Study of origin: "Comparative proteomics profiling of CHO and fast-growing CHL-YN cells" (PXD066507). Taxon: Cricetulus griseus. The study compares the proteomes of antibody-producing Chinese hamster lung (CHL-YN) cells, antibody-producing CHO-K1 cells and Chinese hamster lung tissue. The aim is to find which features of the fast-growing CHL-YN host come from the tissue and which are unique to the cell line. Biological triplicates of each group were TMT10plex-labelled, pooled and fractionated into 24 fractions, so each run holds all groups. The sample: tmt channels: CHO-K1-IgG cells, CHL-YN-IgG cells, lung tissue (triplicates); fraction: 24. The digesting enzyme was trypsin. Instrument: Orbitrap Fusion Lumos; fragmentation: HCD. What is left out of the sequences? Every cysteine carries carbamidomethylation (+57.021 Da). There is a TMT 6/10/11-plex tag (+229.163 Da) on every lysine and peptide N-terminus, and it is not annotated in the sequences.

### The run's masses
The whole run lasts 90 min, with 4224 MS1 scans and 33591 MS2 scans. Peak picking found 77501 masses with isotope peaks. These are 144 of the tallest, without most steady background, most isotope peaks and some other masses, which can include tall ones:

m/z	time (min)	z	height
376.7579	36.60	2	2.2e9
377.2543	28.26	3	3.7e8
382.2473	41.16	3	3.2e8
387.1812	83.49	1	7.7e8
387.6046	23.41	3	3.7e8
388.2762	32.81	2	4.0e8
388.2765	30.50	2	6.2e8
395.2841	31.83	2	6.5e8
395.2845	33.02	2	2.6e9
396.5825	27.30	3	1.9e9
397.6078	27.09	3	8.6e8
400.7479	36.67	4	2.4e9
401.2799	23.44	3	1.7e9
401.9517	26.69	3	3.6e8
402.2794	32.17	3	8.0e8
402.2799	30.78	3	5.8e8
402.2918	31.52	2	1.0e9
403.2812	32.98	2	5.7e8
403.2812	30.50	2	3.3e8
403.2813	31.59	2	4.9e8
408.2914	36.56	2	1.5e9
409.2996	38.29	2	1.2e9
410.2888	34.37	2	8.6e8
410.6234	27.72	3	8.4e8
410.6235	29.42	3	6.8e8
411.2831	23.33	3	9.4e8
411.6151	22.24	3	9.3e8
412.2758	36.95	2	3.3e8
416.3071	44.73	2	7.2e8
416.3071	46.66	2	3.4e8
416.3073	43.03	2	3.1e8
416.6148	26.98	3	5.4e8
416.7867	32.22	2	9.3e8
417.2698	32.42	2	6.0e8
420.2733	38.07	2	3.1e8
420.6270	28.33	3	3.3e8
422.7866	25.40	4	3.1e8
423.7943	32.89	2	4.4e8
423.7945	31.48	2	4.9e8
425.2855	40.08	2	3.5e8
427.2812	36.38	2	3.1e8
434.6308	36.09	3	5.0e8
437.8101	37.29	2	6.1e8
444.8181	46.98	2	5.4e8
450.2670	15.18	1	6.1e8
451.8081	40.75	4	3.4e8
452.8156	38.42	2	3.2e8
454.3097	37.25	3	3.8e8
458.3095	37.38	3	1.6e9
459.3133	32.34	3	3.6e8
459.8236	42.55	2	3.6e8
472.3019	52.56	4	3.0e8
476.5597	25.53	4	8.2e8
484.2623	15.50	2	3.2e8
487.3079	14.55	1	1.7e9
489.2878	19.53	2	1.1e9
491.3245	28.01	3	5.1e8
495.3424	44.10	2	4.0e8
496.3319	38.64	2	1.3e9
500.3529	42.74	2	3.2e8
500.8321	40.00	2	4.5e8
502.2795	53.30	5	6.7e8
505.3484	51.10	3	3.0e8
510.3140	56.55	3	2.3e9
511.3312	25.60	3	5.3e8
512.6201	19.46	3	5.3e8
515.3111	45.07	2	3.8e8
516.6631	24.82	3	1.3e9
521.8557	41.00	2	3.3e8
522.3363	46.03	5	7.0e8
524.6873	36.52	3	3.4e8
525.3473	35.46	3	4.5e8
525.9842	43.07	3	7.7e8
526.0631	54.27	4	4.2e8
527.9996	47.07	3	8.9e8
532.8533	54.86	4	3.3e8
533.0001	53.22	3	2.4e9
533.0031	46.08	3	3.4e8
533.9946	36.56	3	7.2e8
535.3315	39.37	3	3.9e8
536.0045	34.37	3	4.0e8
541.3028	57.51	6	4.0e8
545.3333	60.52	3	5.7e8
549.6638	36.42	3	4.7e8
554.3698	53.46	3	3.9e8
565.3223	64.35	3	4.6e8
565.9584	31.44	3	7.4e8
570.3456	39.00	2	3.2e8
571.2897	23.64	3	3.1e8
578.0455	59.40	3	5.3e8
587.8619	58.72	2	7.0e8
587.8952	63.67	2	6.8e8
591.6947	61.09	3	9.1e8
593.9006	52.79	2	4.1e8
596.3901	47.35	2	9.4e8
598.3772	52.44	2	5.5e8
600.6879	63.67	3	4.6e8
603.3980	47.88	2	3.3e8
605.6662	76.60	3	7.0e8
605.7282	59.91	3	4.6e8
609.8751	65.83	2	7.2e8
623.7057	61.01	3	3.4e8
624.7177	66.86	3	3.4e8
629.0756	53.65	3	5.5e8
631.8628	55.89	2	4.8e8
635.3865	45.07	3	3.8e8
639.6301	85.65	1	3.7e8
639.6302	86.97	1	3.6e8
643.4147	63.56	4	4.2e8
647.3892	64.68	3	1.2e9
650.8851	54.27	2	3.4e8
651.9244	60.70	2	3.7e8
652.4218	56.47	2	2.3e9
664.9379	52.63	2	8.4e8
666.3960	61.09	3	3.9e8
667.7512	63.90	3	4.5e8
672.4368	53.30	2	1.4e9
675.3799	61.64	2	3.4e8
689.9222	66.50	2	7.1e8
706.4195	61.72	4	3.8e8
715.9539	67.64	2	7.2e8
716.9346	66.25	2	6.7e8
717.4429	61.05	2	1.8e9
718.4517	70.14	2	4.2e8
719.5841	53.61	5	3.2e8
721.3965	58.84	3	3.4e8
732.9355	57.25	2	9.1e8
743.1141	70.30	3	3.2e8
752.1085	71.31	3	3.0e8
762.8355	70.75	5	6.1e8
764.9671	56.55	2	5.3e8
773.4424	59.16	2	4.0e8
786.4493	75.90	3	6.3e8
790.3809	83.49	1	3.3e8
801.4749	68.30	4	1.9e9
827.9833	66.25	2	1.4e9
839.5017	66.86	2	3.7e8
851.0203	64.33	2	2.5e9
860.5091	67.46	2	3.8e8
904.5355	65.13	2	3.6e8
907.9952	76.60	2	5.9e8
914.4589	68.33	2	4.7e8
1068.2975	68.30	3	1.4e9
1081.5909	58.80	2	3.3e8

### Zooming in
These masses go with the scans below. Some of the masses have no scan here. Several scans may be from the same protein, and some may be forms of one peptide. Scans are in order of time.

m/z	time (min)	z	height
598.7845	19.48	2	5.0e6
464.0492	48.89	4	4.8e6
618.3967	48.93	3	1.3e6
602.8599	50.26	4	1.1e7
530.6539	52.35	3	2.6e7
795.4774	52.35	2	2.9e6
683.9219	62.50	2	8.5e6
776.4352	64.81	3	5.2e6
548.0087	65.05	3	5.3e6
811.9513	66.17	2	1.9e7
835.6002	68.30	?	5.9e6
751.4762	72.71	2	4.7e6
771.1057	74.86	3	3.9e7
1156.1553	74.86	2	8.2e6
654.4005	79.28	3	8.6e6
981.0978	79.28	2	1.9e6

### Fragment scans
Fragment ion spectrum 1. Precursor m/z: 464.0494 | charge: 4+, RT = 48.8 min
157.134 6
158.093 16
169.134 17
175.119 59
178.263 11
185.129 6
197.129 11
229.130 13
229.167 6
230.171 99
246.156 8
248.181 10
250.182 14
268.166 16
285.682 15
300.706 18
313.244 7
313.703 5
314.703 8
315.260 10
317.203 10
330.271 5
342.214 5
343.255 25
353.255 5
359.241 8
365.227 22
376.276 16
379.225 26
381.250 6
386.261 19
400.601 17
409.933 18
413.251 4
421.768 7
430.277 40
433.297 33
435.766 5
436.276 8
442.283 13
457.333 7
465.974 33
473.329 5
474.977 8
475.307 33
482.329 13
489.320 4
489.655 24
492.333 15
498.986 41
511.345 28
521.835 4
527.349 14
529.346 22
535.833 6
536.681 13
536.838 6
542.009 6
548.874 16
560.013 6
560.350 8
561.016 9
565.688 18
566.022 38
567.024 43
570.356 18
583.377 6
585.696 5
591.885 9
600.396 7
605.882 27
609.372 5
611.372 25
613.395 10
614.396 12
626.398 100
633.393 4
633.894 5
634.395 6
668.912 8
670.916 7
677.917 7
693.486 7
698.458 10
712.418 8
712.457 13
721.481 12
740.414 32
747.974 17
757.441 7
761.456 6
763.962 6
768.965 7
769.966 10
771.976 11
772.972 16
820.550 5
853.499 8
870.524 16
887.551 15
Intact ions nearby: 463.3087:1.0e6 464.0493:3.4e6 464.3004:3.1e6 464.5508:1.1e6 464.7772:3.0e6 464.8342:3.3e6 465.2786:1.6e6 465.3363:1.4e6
Marked peaks: 175.12 y1 +R | 246.16 y2 +A | 359.24 y3 +L | 430.28 y4 +A | 529.35 y5 +V | 626.40 y6 +P | 313.70 y6^2+ | 492.33 y7^2+ +K | 548.87 y8^2+ +L | 613.40 y9^2+ +E | 677.92 y10^2+ +E | 343.26 b1 +L | 250.18 b2^2+ +R | 314.70 b3^2+ +E | 757.44 b4 +E | 379.23 b4^2+ | 870.52 b5 +L | 435.77 b5^2+ | 614.40 b6^2+ +K | 409.93 b6^3+ | 442.28 b7^3+ +P | 712.46 b8^2+ +V | 475.31 b8^3+ | 747.97 b9^2+ +A | 498.99 b9^3+ | 536.68 b10^3+ +L | 158.09 y1-NH3 | 229.13 y2-NH3 | 342.21 y3-NH3 | 413.25 y4-NH3 | 609.37 y6-NH3 | 668.91 y10-H2O^2+ | 482.33 b2-NH3 | 611.37 b3-NH3 | 740.41 b4-NH3 | 853.50 b5-NH3 | 605.88 b6-NH3^2+ | 315.26 a1 | 157.13 internal-AL-CO | 169.13 internal-PV-CO | 185.13 internal-AL | 197.13 internal-PV | 268.17 internal-PVA | 381.25 internal-PVAL | 600.40 internal-ELK | 230.17 cleaved tag
Sequence: LREELKPVALAR, 99%
Probable co-eluting peptide: IPAPLVHGK, 3+, precursor 463.97. Ions: 376.28 y1 | 433.30 y2 | 511.35 b3 | 570.36 y3 | 721.48 b5 | 820.55 b6

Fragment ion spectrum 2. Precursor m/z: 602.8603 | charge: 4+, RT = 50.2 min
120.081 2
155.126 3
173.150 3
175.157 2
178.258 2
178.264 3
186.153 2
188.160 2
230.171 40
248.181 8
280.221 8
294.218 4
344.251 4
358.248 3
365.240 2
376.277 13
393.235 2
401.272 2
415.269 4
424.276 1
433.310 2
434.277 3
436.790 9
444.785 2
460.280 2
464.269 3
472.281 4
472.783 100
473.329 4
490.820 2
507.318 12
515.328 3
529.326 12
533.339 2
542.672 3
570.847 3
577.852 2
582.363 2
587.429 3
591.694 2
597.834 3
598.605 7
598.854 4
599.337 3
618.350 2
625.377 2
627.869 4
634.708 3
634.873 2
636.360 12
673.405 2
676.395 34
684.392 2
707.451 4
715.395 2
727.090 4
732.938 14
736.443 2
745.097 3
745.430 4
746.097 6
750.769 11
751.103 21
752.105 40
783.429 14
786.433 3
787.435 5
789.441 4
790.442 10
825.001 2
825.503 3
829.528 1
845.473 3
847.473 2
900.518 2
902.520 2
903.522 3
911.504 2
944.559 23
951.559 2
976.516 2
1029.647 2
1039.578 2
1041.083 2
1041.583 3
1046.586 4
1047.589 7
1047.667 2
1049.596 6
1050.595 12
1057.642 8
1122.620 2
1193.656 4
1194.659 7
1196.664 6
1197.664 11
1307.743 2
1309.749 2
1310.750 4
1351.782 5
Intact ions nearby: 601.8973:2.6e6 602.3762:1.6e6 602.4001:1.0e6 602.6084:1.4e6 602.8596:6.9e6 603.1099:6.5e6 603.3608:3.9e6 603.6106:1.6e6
Marked peaks: 376.28 y1 +K | 507.32 y2 +M | 636.36 y3 +E | 783.43 y4 +F | 570.85 y5^2+ +K | 627.87 y6^2+ +N | 1351.78 y7 +P | 676.40 y7^2+ | 732.94 y8^2+ +I | 847.47 y10^2+ +ND | 911.50 y11^2+ +Q | 587.43 b1 +K | 294.22 b1^2+ | 358.25 b2^2+ +Q | 829.53 b3 +N | 415.27 b3^2+ | 944.56 b4 +D | 472.78 b4^2+ | 1057.64 b5 +I | 529.33 b5^2+ | 577.85 b6^2+ +P | 634.87 b7^2+ +N | 542.67 b8^3+ +K | 591.69 b9^3+ +F | 951.56 b10^2+ +E | 634.71 b10^3+ | 618.35 y3-H2O | 464.27 b4-NH3^2+ | 1029.65 a5 | 598.61 precursor-NH3^4+ | 845.47 internal-PNKFE | 976.52 internal-PNKFEM | 120.08 F immonium | 230.17 cleaved tag | 598.85 precursor-NH3^4+ M+1
Sequence: KQNDIPNKFEMK, 99%

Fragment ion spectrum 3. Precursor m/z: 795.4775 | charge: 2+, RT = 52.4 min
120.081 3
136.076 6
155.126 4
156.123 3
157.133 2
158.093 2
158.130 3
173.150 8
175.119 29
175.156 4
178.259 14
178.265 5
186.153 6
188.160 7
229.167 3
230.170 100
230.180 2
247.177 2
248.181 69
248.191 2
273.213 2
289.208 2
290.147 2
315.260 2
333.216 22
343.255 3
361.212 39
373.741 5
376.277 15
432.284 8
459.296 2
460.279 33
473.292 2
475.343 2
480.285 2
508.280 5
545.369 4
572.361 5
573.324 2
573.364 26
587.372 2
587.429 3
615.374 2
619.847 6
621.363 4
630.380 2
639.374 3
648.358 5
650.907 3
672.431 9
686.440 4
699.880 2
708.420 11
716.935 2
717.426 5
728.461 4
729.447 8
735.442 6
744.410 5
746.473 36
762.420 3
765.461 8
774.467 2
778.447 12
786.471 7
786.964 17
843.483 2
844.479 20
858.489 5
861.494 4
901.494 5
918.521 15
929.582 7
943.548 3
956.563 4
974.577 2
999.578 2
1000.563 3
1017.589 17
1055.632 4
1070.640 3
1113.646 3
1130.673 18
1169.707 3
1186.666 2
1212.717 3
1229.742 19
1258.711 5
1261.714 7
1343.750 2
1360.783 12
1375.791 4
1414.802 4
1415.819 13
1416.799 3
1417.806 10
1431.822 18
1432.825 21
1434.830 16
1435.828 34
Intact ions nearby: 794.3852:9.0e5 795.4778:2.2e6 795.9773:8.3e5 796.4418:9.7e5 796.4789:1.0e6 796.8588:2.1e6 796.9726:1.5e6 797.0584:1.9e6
Marked peaks: 175.12 y1 +R | 290.15 y2 +D | 746.47 y4 +VK | 861.49 y5 +D | 918.52 y6 +G | 1017.59 y7 +V | 1130.67 y8 +L | 1229.74 y9 +V | 615.37 y9^2+ | 361.21 b1 +M | 460.28 b2 +V | 573.36 b3 +L | 672.43 b4 +V | 729.45 b5 +G | 844.48 b6 +D | 943.55 b7 +V | 650.91 b8^2+ +K | 708.42 b9^2+ +D | 158.09 y1-NH3 | 630.38 y3-NH3 | 728.46 y4-H2O | 843.48 y5-H2O | 901.49 y6-NH3 | 999.58 y7-H2O | 1000.56 y7-NH3 | 1113.65 y8-NH3 | 1212.72 y9-NH3 | 333.22 a1 | 432.28 a2 | 545.37 a3 | 786.47 precursor-H2O^2+ | 786.96 precursor-NH3^2+ | 473.29 internal-KD | 572.36 internal-DVK | 230.17 cleaved tag
Sequence: MVLVGDVKDR, 99%

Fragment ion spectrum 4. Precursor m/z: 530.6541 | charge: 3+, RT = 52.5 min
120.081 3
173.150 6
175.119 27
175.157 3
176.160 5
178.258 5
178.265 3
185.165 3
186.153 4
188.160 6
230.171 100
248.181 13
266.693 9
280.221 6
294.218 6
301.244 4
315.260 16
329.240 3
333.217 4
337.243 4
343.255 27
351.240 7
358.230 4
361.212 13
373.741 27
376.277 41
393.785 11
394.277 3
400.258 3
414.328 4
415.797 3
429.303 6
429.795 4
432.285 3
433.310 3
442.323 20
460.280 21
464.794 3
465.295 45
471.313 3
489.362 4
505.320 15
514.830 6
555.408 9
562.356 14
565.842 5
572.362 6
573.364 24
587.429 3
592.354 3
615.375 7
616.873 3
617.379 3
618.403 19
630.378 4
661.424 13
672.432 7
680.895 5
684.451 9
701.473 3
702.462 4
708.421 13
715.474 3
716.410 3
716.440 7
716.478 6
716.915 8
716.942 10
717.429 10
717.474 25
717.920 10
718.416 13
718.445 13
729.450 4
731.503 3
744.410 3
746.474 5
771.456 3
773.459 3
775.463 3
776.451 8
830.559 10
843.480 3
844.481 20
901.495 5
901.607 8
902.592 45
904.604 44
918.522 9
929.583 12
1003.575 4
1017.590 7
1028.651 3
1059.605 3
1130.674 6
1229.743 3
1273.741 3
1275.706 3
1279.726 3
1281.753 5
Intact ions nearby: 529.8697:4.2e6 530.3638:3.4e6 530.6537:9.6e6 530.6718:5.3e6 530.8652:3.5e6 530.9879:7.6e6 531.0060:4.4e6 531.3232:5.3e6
Same neutral mass as scan 3, at another charge and at about the same time. The peaks in common include that scan's b9^2+, y1, y4, y6, y7, y8, y9 and y9^2+.
Marked peaks: 175.12 y1 +R | 746.47 y4 +VKD | 373.74 y4^2+ | 918.52 y6 +GD | 1017.59 y7 +V | 1130.67 y8 +L | 565.84 y8^2+ | 1229.74 y9 +V | 615.38 y9^2+ | 361.21 b1 +M | 460.28 b2 +V | 573.36 b3 +L | 672.43 b4 +V | 729.45 b5 +G | 844.48 b6 +D | 708.42 b9^2+ +VKD | 630.38 y3-NH3 | 901.50 y6-NH3 | 333.22 a1 | 432.29 a2 | 572.36 internal-DVK | 230.17 cleaved tag
Sequence: MVLVGDVKDR, 99%

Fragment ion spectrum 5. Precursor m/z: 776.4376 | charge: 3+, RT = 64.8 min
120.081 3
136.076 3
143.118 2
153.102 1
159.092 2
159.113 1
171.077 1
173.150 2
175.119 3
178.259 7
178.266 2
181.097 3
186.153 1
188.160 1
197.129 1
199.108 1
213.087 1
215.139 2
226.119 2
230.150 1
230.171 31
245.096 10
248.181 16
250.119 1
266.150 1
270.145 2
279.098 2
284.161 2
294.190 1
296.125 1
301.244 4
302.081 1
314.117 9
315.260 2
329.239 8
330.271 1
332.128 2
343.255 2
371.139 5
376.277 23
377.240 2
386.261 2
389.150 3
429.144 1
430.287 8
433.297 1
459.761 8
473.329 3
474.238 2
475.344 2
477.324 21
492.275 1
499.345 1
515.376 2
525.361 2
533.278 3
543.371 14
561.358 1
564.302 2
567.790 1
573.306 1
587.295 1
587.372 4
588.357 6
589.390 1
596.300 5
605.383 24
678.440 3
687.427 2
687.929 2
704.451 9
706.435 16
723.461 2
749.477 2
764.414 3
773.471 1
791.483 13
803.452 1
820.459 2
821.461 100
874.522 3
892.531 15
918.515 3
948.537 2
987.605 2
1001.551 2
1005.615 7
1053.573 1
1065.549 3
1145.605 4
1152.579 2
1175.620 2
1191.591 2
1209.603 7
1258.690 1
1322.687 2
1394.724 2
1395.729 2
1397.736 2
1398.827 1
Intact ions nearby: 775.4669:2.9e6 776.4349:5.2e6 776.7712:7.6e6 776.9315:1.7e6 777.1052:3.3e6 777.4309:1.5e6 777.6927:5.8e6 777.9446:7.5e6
Marked peaks: 376.28 y1 +K | 477.32 y2 +T | 605.38 y3 +Q | 704.45 y4 +V | 791.48 y5 +S | 892.53 y6 +T | 1005.62 y7 +L | 329.24 b1 +V | 430.29 b2 +T | 543.37 b3 +L | 706.44 b4 +Y | 821.46 b5 +D | 918.52 b6 +P | 1065.55 b7 +M(+15.99) | 1152.58 b8 +S | 1209.60 b9 +G | 1322.69 b10 +I | 587.37 y3-H2O | 294.19 y3-H2O^2+ | 687.43 y4-NH3 | 773.47 y5-H2O | 874.52 y6-H2O | 987.61 y7-H2O | 525.36 b3-H2O | 803.45 b5-H2O | 1001.55 b7-CH4SO | 1145.61 b9-CH4SO | 1191.59 b9-H2O | 1258.69 b10-CH4SO | 301.24 a1 | 515.38 a3 | 678.44 a4 | 197.13 internal-TL-H2O | 213.09 internal-DP | 215.14 internal-TL | 245.10 internal-PM(+15.99) | 279.10 internal-YD | 314.12 internal-PM(+15.99)S-H2O | 332.13 internal-PM(+15.99)S | 389.15 internal-PM(+15.99)SG | 136.08 Y immonium | 230.17 cleaved tag
Sequence: VTLYDPM(+15.99)SGILTSVQTK, 99%

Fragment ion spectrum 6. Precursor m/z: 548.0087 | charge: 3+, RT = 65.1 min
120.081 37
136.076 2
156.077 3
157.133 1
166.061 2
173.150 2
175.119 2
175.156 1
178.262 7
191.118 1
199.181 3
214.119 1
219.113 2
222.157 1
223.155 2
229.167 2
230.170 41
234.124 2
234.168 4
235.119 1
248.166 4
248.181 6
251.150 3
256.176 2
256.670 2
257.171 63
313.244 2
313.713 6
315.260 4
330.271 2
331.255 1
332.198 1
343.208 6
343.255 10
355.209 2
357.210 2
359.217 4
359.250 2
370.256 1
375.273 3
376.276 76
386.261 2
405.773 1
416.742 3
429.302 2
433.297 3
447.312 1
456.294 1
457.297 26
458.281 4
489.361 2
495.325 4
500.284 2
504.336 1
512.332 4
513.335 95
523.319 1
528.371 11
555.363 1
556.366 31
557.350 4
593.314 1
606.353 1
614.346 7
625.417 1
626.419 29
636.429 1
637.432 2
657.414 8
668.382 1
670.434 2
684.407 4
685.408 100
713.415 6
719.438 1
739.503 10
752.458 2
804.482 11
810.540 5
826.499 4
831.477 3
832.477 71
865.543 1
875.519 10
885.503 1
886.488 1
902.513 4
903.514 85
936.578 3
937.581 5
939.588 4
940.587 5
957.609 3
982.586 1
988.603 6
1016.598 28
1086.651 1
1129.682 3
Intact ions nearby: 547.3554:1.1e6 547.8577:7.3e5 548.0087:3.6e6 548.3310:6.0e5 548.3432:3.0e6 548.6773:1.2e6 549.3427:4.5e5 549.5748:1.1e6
Marked peaks: 376.28 y1 +K | 513.34 y2 +H | 257.17 y2^2+ | 626.42 y3 +I | 313.71 y3^2+ | 739.50 y4 +L | 370.26 y4^2+ | 810.54 y5 +A | 405.77 y5^2+ | 957.61 y6 +F | 1086.65 y7 +E | 343.26 b1 +L | 457.30 b2 +N | 556.37 b3 +V | 685.41 b4 +E | 832.48 b5 +F | 903.51 b6 +A | 1016.60 b7 +L | 1129.68 b8 +I | 359.25 y1-NH3 | 495.33 y2-H2O | 940.59 y6-NH3 | 668.38 b4-NH3 | 885.50 b6-H2O | 886.49 b6-NH3 | 315.26 a1 | 429.30 a2 | 528.37 a3 | 657.41 a4 | 804.48 a5 | 875.52 a6 | 988.60 a7 | 191.12 internal-FA-CO | 214.12 internal-NV | 219.11 internal-FA | 223.16 internal-IH-CO | 251.15 internal-IH | 332.20 internal-FAL | 120.08 F immonium | 230.17 cleaved tag
Sequence: LNVEFALIHK, 99%

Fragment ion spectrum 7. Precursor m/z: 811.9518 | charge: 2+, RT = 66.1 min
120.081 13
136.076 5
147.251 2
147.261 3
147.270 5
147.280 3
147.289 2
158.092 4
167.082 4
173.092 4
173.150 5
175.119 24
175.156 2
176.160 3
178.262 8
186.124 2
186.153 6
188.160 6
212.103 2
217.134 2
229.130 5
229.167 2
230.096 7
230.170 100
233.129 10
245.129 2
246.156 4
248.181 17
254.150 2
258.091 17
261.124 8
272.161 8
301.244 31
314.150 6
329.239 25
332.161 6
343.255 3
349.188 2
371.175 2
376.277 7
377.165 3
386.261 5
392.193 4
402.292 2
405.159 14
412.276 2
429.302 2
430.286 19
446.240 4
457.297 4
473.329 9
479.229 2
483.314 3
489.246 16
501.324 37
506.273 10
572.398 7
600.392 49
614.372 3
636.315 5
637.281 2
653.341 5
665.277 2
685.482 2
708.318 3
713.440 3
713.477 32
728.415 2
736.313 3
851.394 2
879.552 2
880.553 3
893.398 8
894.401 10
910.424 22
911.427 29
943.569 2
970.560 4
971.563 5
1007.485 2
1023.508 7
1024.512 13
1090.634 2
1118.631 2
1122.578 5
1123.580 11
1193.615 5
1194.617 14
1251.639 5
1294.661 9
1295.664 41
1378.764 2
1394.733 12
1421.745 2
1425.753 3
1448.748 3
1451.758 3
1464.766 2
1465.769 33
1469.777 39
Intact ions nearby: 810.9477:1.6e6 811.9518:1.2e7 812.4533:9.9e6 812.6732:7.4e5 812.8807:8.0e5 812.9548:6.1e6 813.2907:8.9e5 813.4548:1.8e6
Marked peaks: 175.12 y1 +R | 246.16 y2 +A | 506.27 y4 +PY | 653.34 y5 +F | 910.42 y7 +PC | 1023.51 y8 +I | 1122.58 y9 +V | 1193.62 y10 +A | 1294.66 y11 +T | 329.24 b1 +V | 430.29 b2 +T | 501.32 b3 +A | 600.39 b4 +V | 713.48 b5 +I | 970.56 b7 +PC | 158.09 y1-NH3 | 229.13 y2-NH3 | 392.19 y3-NH3 | 489.25 y4-NH3 | 636.32 y5-NH3 | 893.40 y7-NH3 | 412.28 b2-H2O | 483.31 b3-H2O | 301.24 a1 | 402.29 a2 | 473.33 a3 | 572.40 a4 | 685.48 a5 | 254.15 internal-TAV-H2O | 272.16 internal-TAV | 332.16 internal-PYA | 371.18 internal-IPC | 405.16 internal-PCF | 479.23 internal-FPYA | 665.28 internal-PCFPY | 736.31 internal-PCFPYA | 120.08 F immonium | 136.08 Y immonium | 230.17 cleaved tag
Sequence: VTAVIPCFPYAR, 99%

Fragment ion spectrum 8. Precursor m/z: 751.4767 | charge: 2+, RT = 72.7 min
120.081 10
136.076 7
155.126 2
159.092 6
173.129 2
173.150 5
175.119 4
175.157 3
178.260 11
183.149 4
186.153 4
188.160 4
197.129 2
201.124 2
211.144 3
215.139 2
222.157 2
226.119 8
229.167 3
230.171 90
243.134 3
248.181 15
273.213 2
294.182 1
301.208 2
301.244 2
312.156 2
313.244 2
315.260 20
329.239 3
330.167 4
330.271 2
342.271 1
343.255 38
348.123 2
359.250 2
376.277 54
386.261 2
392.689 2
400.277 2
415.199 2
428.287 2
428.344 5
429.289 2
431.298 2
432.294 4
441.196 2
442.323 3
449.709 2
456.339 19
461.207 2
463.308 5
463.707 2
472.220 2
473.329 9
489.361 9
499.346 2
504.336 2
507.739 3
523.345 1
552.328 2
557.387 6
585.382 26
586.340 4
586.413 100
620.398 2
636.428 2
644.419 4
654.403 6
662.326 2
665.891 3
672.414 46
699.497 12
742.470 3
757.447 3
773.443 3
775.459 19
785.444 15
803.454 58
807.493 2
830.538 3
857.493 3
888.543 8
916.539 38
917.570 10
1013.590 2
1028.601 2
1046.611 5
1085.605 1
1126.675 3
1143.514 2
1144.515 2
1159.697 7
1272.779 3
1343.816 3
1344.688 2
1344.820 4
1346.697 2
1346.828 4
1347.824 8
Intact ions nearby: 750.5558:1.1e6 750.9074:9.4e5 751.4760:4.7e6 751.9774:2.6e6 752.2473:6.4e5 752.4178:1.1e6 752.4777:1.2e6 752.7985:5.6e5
Marked peaks: 376.28 y1 +K | 489.36 y2 +I | 586.41 y3 +P | 699.50 y4 +I | 830.54 y5 +M | 917.57 y6 +S | 1046.61 y7 +E | 1159.70 y8 +L | 343.26 b1 +L | 456.34 b2 +L | 585.38 b3 +E | 672.41 b4 +S | 803.45 b5 +M | 916.54 b6 +I | 1013.59 b7 +P | 1126.68 b8 +I | 359.25 y1-NH3 | 1028.60 y7-H2O | 654.40 b4-H2O | 785.44 b5-H2O | 315.26 a1 | 428.34 a2 | 557.39 a3 | 644.42 a4 | 775.46 a5 | 888.54 a6 | 742.47 precursor-H2O^2+ | 183.15 internal-IP-CO | 211.14 internal-IP | 215.14 internal-LE-CO | 243.13 internal-LE | 312.16 internal-LES-H2O | 330.17 internal-LES | 348.12 internal-ESM | 461.21 internal-LESM | 230.17 cleaved tag
Sequence: LLESMIPIK, 99%

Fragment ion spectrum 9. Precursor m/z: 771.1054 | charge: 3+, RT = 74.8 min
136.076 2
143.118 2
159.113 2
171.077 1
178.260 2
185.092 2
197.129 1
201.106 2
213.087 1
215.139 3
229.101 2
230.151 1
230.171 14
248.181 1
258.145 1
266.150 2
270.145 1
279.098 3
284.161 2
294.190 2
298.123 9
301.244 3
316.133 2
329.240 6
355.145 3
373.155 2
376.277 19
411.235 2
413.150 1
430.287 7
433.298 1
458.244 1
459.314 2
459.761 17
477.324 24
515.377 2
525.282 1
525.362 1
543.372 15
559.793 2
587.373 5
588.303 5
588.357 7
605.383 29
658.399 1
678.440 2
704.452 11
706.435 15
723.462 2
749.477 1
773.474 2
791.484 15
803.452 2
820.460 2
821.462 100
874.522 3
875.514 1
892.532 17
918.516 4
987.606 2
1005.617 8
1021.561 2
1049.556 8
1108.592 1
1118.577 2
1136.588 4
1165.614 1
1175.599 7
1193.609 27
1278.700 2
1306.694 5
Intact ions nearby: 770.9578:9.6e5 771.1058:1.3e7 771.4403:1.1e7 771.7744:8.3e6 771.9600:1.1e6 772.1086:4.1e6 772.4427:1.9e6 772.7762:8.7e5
Relative to scan 5, the neutral mass is about 16.00 Da lighter. Recurring here: that scan's b6, y1, y2, y3, y4, y5, y6 and y7. Shifted by that mass: that scan's b7 to 1049.56, b8 to 1136.59, b9 to 1193.61, b10 to 1306.69.
Marked peaks: 376.28 y1 +K | 477.32 y2 +T | 605.38 y3 +Q | 704.45 y4 +V | 791.48 y5 +S | 892.53 y6 +T | 1005.62 y7 +L | 329.24 b1 +V | 430.29 b2 +T | 543.37 b3 +L | 706.44 b4 +Y | 821.46 b5 +D | 918.52 b6 +P | 1049.56 b7 +M | 1136.59 b8 +S | 1193.61 b9 +G | 1306.69 b10 +I | 459.31 y2-H2O | 587.37 y3-H2O | 294.19 y3-H2O^2+ | 773.47 y5-H2O | 874.52 y6-H2O | 875.51 y6-NH3 | 987.61 y7-H2O | 525.36 b3-H2O | 1118.58 b8-H2O | 1175.60 b9-H2O | 301.24 a1 | 515.38 a3 | 678.44 a4 | 1021.56 a7 | 1108.59 a8 | 1165.61 a9 | 1278.70 a10 | 185.09 internal-DP-CO | 197.13 internal-TL-H2O | 201.11 internal-PM-CO | 213.09 internal-DP | 215.14 internal-TL | 229.10 internal-PM | 258.15 internal-SGI | 279.10 internal-YD | 298.12 internal-PMS-H2O | 316.13 internal-PMS | 373.16 internal-PMSG | 136.08 Y immonium | 230.17 cleaved tag
Sequence: VTLYDPMSGILTSVQTK, 99%

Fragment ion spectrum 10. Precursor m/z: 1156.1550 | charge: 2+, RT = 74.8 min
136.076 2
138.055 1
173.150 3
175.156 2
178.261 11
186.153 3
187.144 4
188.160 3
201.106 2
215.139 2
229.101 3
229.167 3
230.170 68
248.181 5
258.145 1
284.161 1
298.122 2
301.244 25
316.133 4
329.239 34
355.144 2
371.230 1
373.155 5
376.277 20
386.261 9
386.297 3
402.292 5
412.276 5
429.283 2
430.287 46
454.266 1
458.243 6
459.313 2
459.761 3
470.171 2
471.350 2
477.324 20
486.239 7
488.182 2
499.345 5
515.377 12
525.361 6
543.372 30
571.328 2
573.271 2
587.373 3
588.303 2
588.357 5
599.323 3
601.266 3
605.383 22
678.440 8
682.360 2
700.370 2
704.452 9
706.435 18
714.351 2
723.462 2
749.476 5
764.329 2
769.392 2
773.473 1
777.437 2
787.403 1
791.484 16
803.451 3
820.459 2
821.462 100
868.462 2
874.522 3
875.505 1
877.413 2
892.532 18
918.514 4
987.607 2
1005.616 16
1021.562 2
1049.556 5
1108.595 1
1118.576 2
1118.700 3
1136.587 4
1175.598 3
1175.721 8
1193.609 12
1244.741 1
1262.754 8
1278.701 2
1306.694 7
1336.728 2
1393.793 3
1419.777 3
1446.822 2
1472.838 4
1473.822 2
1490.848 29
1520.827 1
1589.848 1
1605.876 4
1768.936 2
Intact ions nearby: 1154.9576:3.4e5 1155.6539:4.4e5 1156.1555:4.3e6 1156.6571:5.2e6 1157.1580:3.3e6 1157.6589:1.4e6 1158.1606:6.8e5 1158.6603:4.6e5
The same neutral mass as scan 9, at another charge and at about the same time. Recurring here: that scan's b10, y1, y2, y3, y4, y5, y6 and y7.
Marked peaks: 376.28 y1 +K | 477.32 y2 +T | 605.38 y3 +Q | 704.45 y4 +V | 791.48 y5 +S | 892.53 y6 +T | 1005.62 y7 +L | 1118.70 y8 +I | 1175.72 y9 +G | 1262.75 y10 +S | 1393.79 y11 +M | 1490.85 y12 +P | 1605.88 y13 +D | 1768.94 y14 +Y | 329.24 b1 +V | 430.29 b2 +T | 543.37 b3 +L | 706.44 b4 +Y | 821.46 b5 +D | 918.51 b6 +P | 1049.56 b7 +M | 1136.59 b8 +S | 1193.61 b9 +G | 1306.69 b10 +I | 1419.78 b11 +L | 1520.83 b12 +T | 459.31 y2-H2O | 587.37 y3-H2O | 773.47 y5-H2O | 874.52 y6-H2O | 875.51 y6-NH3 | 987.61 y7-H2O | 1244.74 y10-H2O | 1472.84 y12-H2O | 1473.82 y12-NH3 | 412.28 b2-H2O | 525.36 b3-H2O | 1118.58 b8-H2O | 1175.60 b9-H2O | 1589.85 b13-H2O | 301.24 a1 | 402.29 a2 | 515.38 a3 | 678.44 a4 | 1021.56 a7 | 1108.60 a8 | 1278.70 a10 | 187.14 internal-TL-CO | 201.11 internal-PM-CO | 215.14 internal-TL | 229.10 internal-PM | 258.15 internal-SGI | 298.12 internal-PMS-H2O | 316.13 internal-PMS | 371.23 internal-SGIL | 373.16 internal-PMSG | 486.24 internal-PMSGI | 599.32 internal-PMSGIL | 136.08 Y immonium | 230.17 cleaved tag
Sequence: VTLYDPMSGILTSVQTK, 99%

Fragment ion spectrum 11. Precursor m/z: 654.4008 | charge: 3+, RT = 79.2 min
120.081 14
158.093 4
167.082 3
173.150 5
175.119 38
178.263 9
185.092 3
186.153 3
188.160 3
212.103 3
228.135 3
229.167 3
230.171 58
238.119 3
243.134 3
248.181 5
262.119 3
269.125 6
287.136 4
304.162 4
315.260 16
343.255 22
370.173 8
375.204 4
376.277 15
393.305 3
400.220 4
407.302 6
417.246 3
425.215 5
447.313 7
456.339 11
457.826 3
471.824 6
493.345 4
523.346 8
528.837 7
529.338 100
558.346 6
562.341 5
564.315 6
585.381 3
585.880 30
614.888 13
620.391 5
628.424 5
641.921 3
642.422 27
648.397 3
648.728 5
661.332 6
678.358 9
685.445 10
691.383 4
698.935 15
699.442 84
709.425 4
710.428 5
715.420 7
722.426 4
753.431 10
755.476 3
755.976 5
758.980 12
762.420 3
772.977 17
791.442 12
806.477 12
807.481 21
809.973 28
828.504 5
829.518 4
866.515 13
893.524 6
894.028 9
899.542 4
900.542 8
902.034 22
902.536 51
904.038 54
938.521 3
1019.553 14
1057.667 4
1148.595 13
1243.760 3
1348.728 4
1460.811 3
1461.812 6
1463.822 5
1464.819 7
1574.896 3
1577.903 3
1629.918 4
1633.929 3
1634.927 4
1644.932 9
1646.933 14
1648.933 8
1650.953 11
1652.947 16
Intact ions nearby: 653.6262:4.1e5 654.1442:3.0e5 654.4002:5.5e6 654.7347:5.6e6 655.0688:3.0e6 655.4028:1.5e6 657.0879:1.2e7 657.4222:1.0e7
Marked peaks: 175.12 y1 +R | 304.16 y2 +E | 417.25 y3 +L | 564.32 y4 +F | 678.36 y5 +N | 791.44 y6 +L | 1019.55 y8 +DI | 1148.60 y9 +E | 753.43 y10^2+ +K | 809.97 y11^2+ +L | 343.26 b1 +I | 456.34 b2 +L | 407.30 b3^2+ +K | 471.82 b4^2+ +E | 1057.67 b5 +D | 529.34 b5^2+ | 585.88 b6^2+ +I | 642.42 b7^2+ +L | 699.44 b8^2+ +N | 772.98 b9^2+ +F | 829.52 b10^2+ +L | 158.09 y1-NH3 | 287.14 y2-NH3 | 400.22 y3-NH3 | 661.33 y5-NH3 | 315.26 a1 | 648.40 precursor-H2O^3+ | 648.73 precursor-NH3^3+ | 228.14 internal-LN | 243.13 internal-LE | 262.12 internal-NF | 375.20 internal-LNF | 715.42 internal-LKED | 120.08 F immonium | 230.17 cleaved tag
Sequence: ILKEDILNFLER, 99%

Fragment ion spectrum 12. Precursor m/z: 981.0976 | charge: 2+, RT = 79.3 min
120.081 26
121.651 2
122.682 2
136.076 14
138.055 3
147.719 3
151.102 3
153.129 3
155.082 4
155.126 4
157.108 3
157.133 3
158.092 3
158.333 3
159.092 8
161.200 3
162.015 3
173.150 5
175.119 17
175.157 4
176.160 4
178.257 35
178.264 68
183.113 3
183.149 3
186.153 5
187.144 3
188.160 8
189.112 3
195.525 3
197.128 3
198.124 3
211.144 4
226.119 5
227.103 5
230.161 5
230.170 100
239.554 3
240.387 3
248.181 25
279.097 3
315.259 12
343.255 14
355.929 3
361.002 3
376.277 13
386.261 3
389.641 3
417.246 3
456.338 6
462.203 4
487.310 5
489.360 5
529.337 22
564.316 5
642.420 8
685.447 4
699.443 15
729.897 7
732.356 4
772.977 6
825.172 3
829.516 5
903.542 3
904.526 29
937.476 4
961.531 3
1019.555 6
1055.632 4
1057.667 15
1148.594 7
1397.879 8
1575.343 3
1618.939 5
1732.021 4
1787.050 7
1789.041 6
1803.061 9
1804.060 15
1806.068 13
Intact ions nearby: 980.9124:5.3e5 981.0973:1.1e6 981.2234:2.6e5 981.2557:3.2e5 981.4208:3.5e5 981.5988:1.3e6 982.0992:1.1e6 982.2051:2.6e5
The same neutral mass as scan 11, at another charge and at about the same time. Shared peaks include scan 11's b8^2+, b9^2+, b10^2+, y1, y3, y4, y8 and y9.
Marked peaks: 175.12 y1 +R | 417.25 y3 +LE | 564.32 y4 +F | 904.53 y7 +ILN | 1019.56 y8 +D | 1148.59 y9 +E | 1618.94 y11 +LK | 343.26 b1 +I | 456.34 b2 +L | 1057.67 b5 +KED | 642.42 b7^2+ +IL | 1397.88 b8 +N | 699.44 b8^2+ | 772.98 b9^2+ +F | 829.52 b10^2+ +L | 157.11 y1-H2O | 158.09 y1-NH3 | 315.26 a1 | 120.08 F immonium | 230.17 cleaved tag
Sequence: ILKEDILNFLER, 99%

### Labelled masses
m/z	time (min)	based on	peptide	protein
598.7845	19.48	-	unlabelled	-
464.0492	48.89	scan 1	LREELKPVALAR	Dihydrolipoamide acetyltransferase component of pyruvate dehydrogenase complex (A0A9J7F613)
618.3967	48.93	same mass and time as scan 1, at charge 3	LREELKPVALAR	Dihydrolipoamide acetyltransferase component of pyruvate dehydrogenase complex (A0A9J7F613)
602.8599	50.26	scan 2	KQNDIPNKFEMK	E3 ubiquitin-protein ligase (A0A8C2N3Q8)
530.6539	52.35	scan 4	MVLVGDVKDR	ribose-phosphate diphosphokinase (G3HD67)
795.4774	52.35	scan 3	MVLVGDVKDR	ribose-phosphate diphosphokinase (G3HD67)
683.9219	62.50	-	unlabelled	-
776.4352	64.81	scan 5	VTLYDPM(+15.99)SGILTSVQTK	E3 ubiquitin-protein ligase (A0A8C2N3Q8)
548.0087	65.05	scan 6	LNVEFALIHK	a variant or close relative of ribose-phosphate diphosphokinase (G3HD67)
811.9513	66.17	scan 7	VTAVIPCFPYAR	ribose-phosphate diphosphokinase (G3HD67)
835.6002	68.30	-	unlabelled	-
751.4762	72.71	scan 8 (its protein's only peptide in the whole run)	LLESMIPIK	Protein YIPF3 (A0A061IPS1) (rests on one peptide)
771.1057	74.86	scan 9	VTLYDPMSGILTSVQTK	E3 ubiquitin-protein ligase (A0A8C2N3Q8)
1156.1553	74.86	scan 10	VTLYDPMSGILTSVQTK	E3 ubiquitin-protein ligase (A0A8C2N3Q8)
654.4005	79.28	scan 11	ILKEDILNFLER	Dihydrolipoamide acetyltransferase component of pyruvate dehydrogenase complex (A0A9J7F613)
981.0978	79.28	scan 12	ILKEDILNFLER	Dihydrolipoamide acetyltransferase component of pyruvate dehydrogenase complex (A0A9J7F613)

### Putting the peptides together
- Scans 1, 11 and 12: 2 peptides of Dihydrolipoamide acetyltransferase component of pyruvate dehydrogenase complex (LOC100759869, A0A9J7F613). These scans cover residues 284-295 and 374-385 of its 566 residues.
- Scans 2, 5, 9 and 10: 2 peptides of E3 ubiquitin-protein ligase (A0A8C2N3Q8). These scans cover residues 102-118 and 521-532 of its 886 residues.
- Scans 3, 4, 6 and 7: 3 peptides of ribose-phosphate diphosphokinase (LOC100759137, G3HD67) or of its close relatives.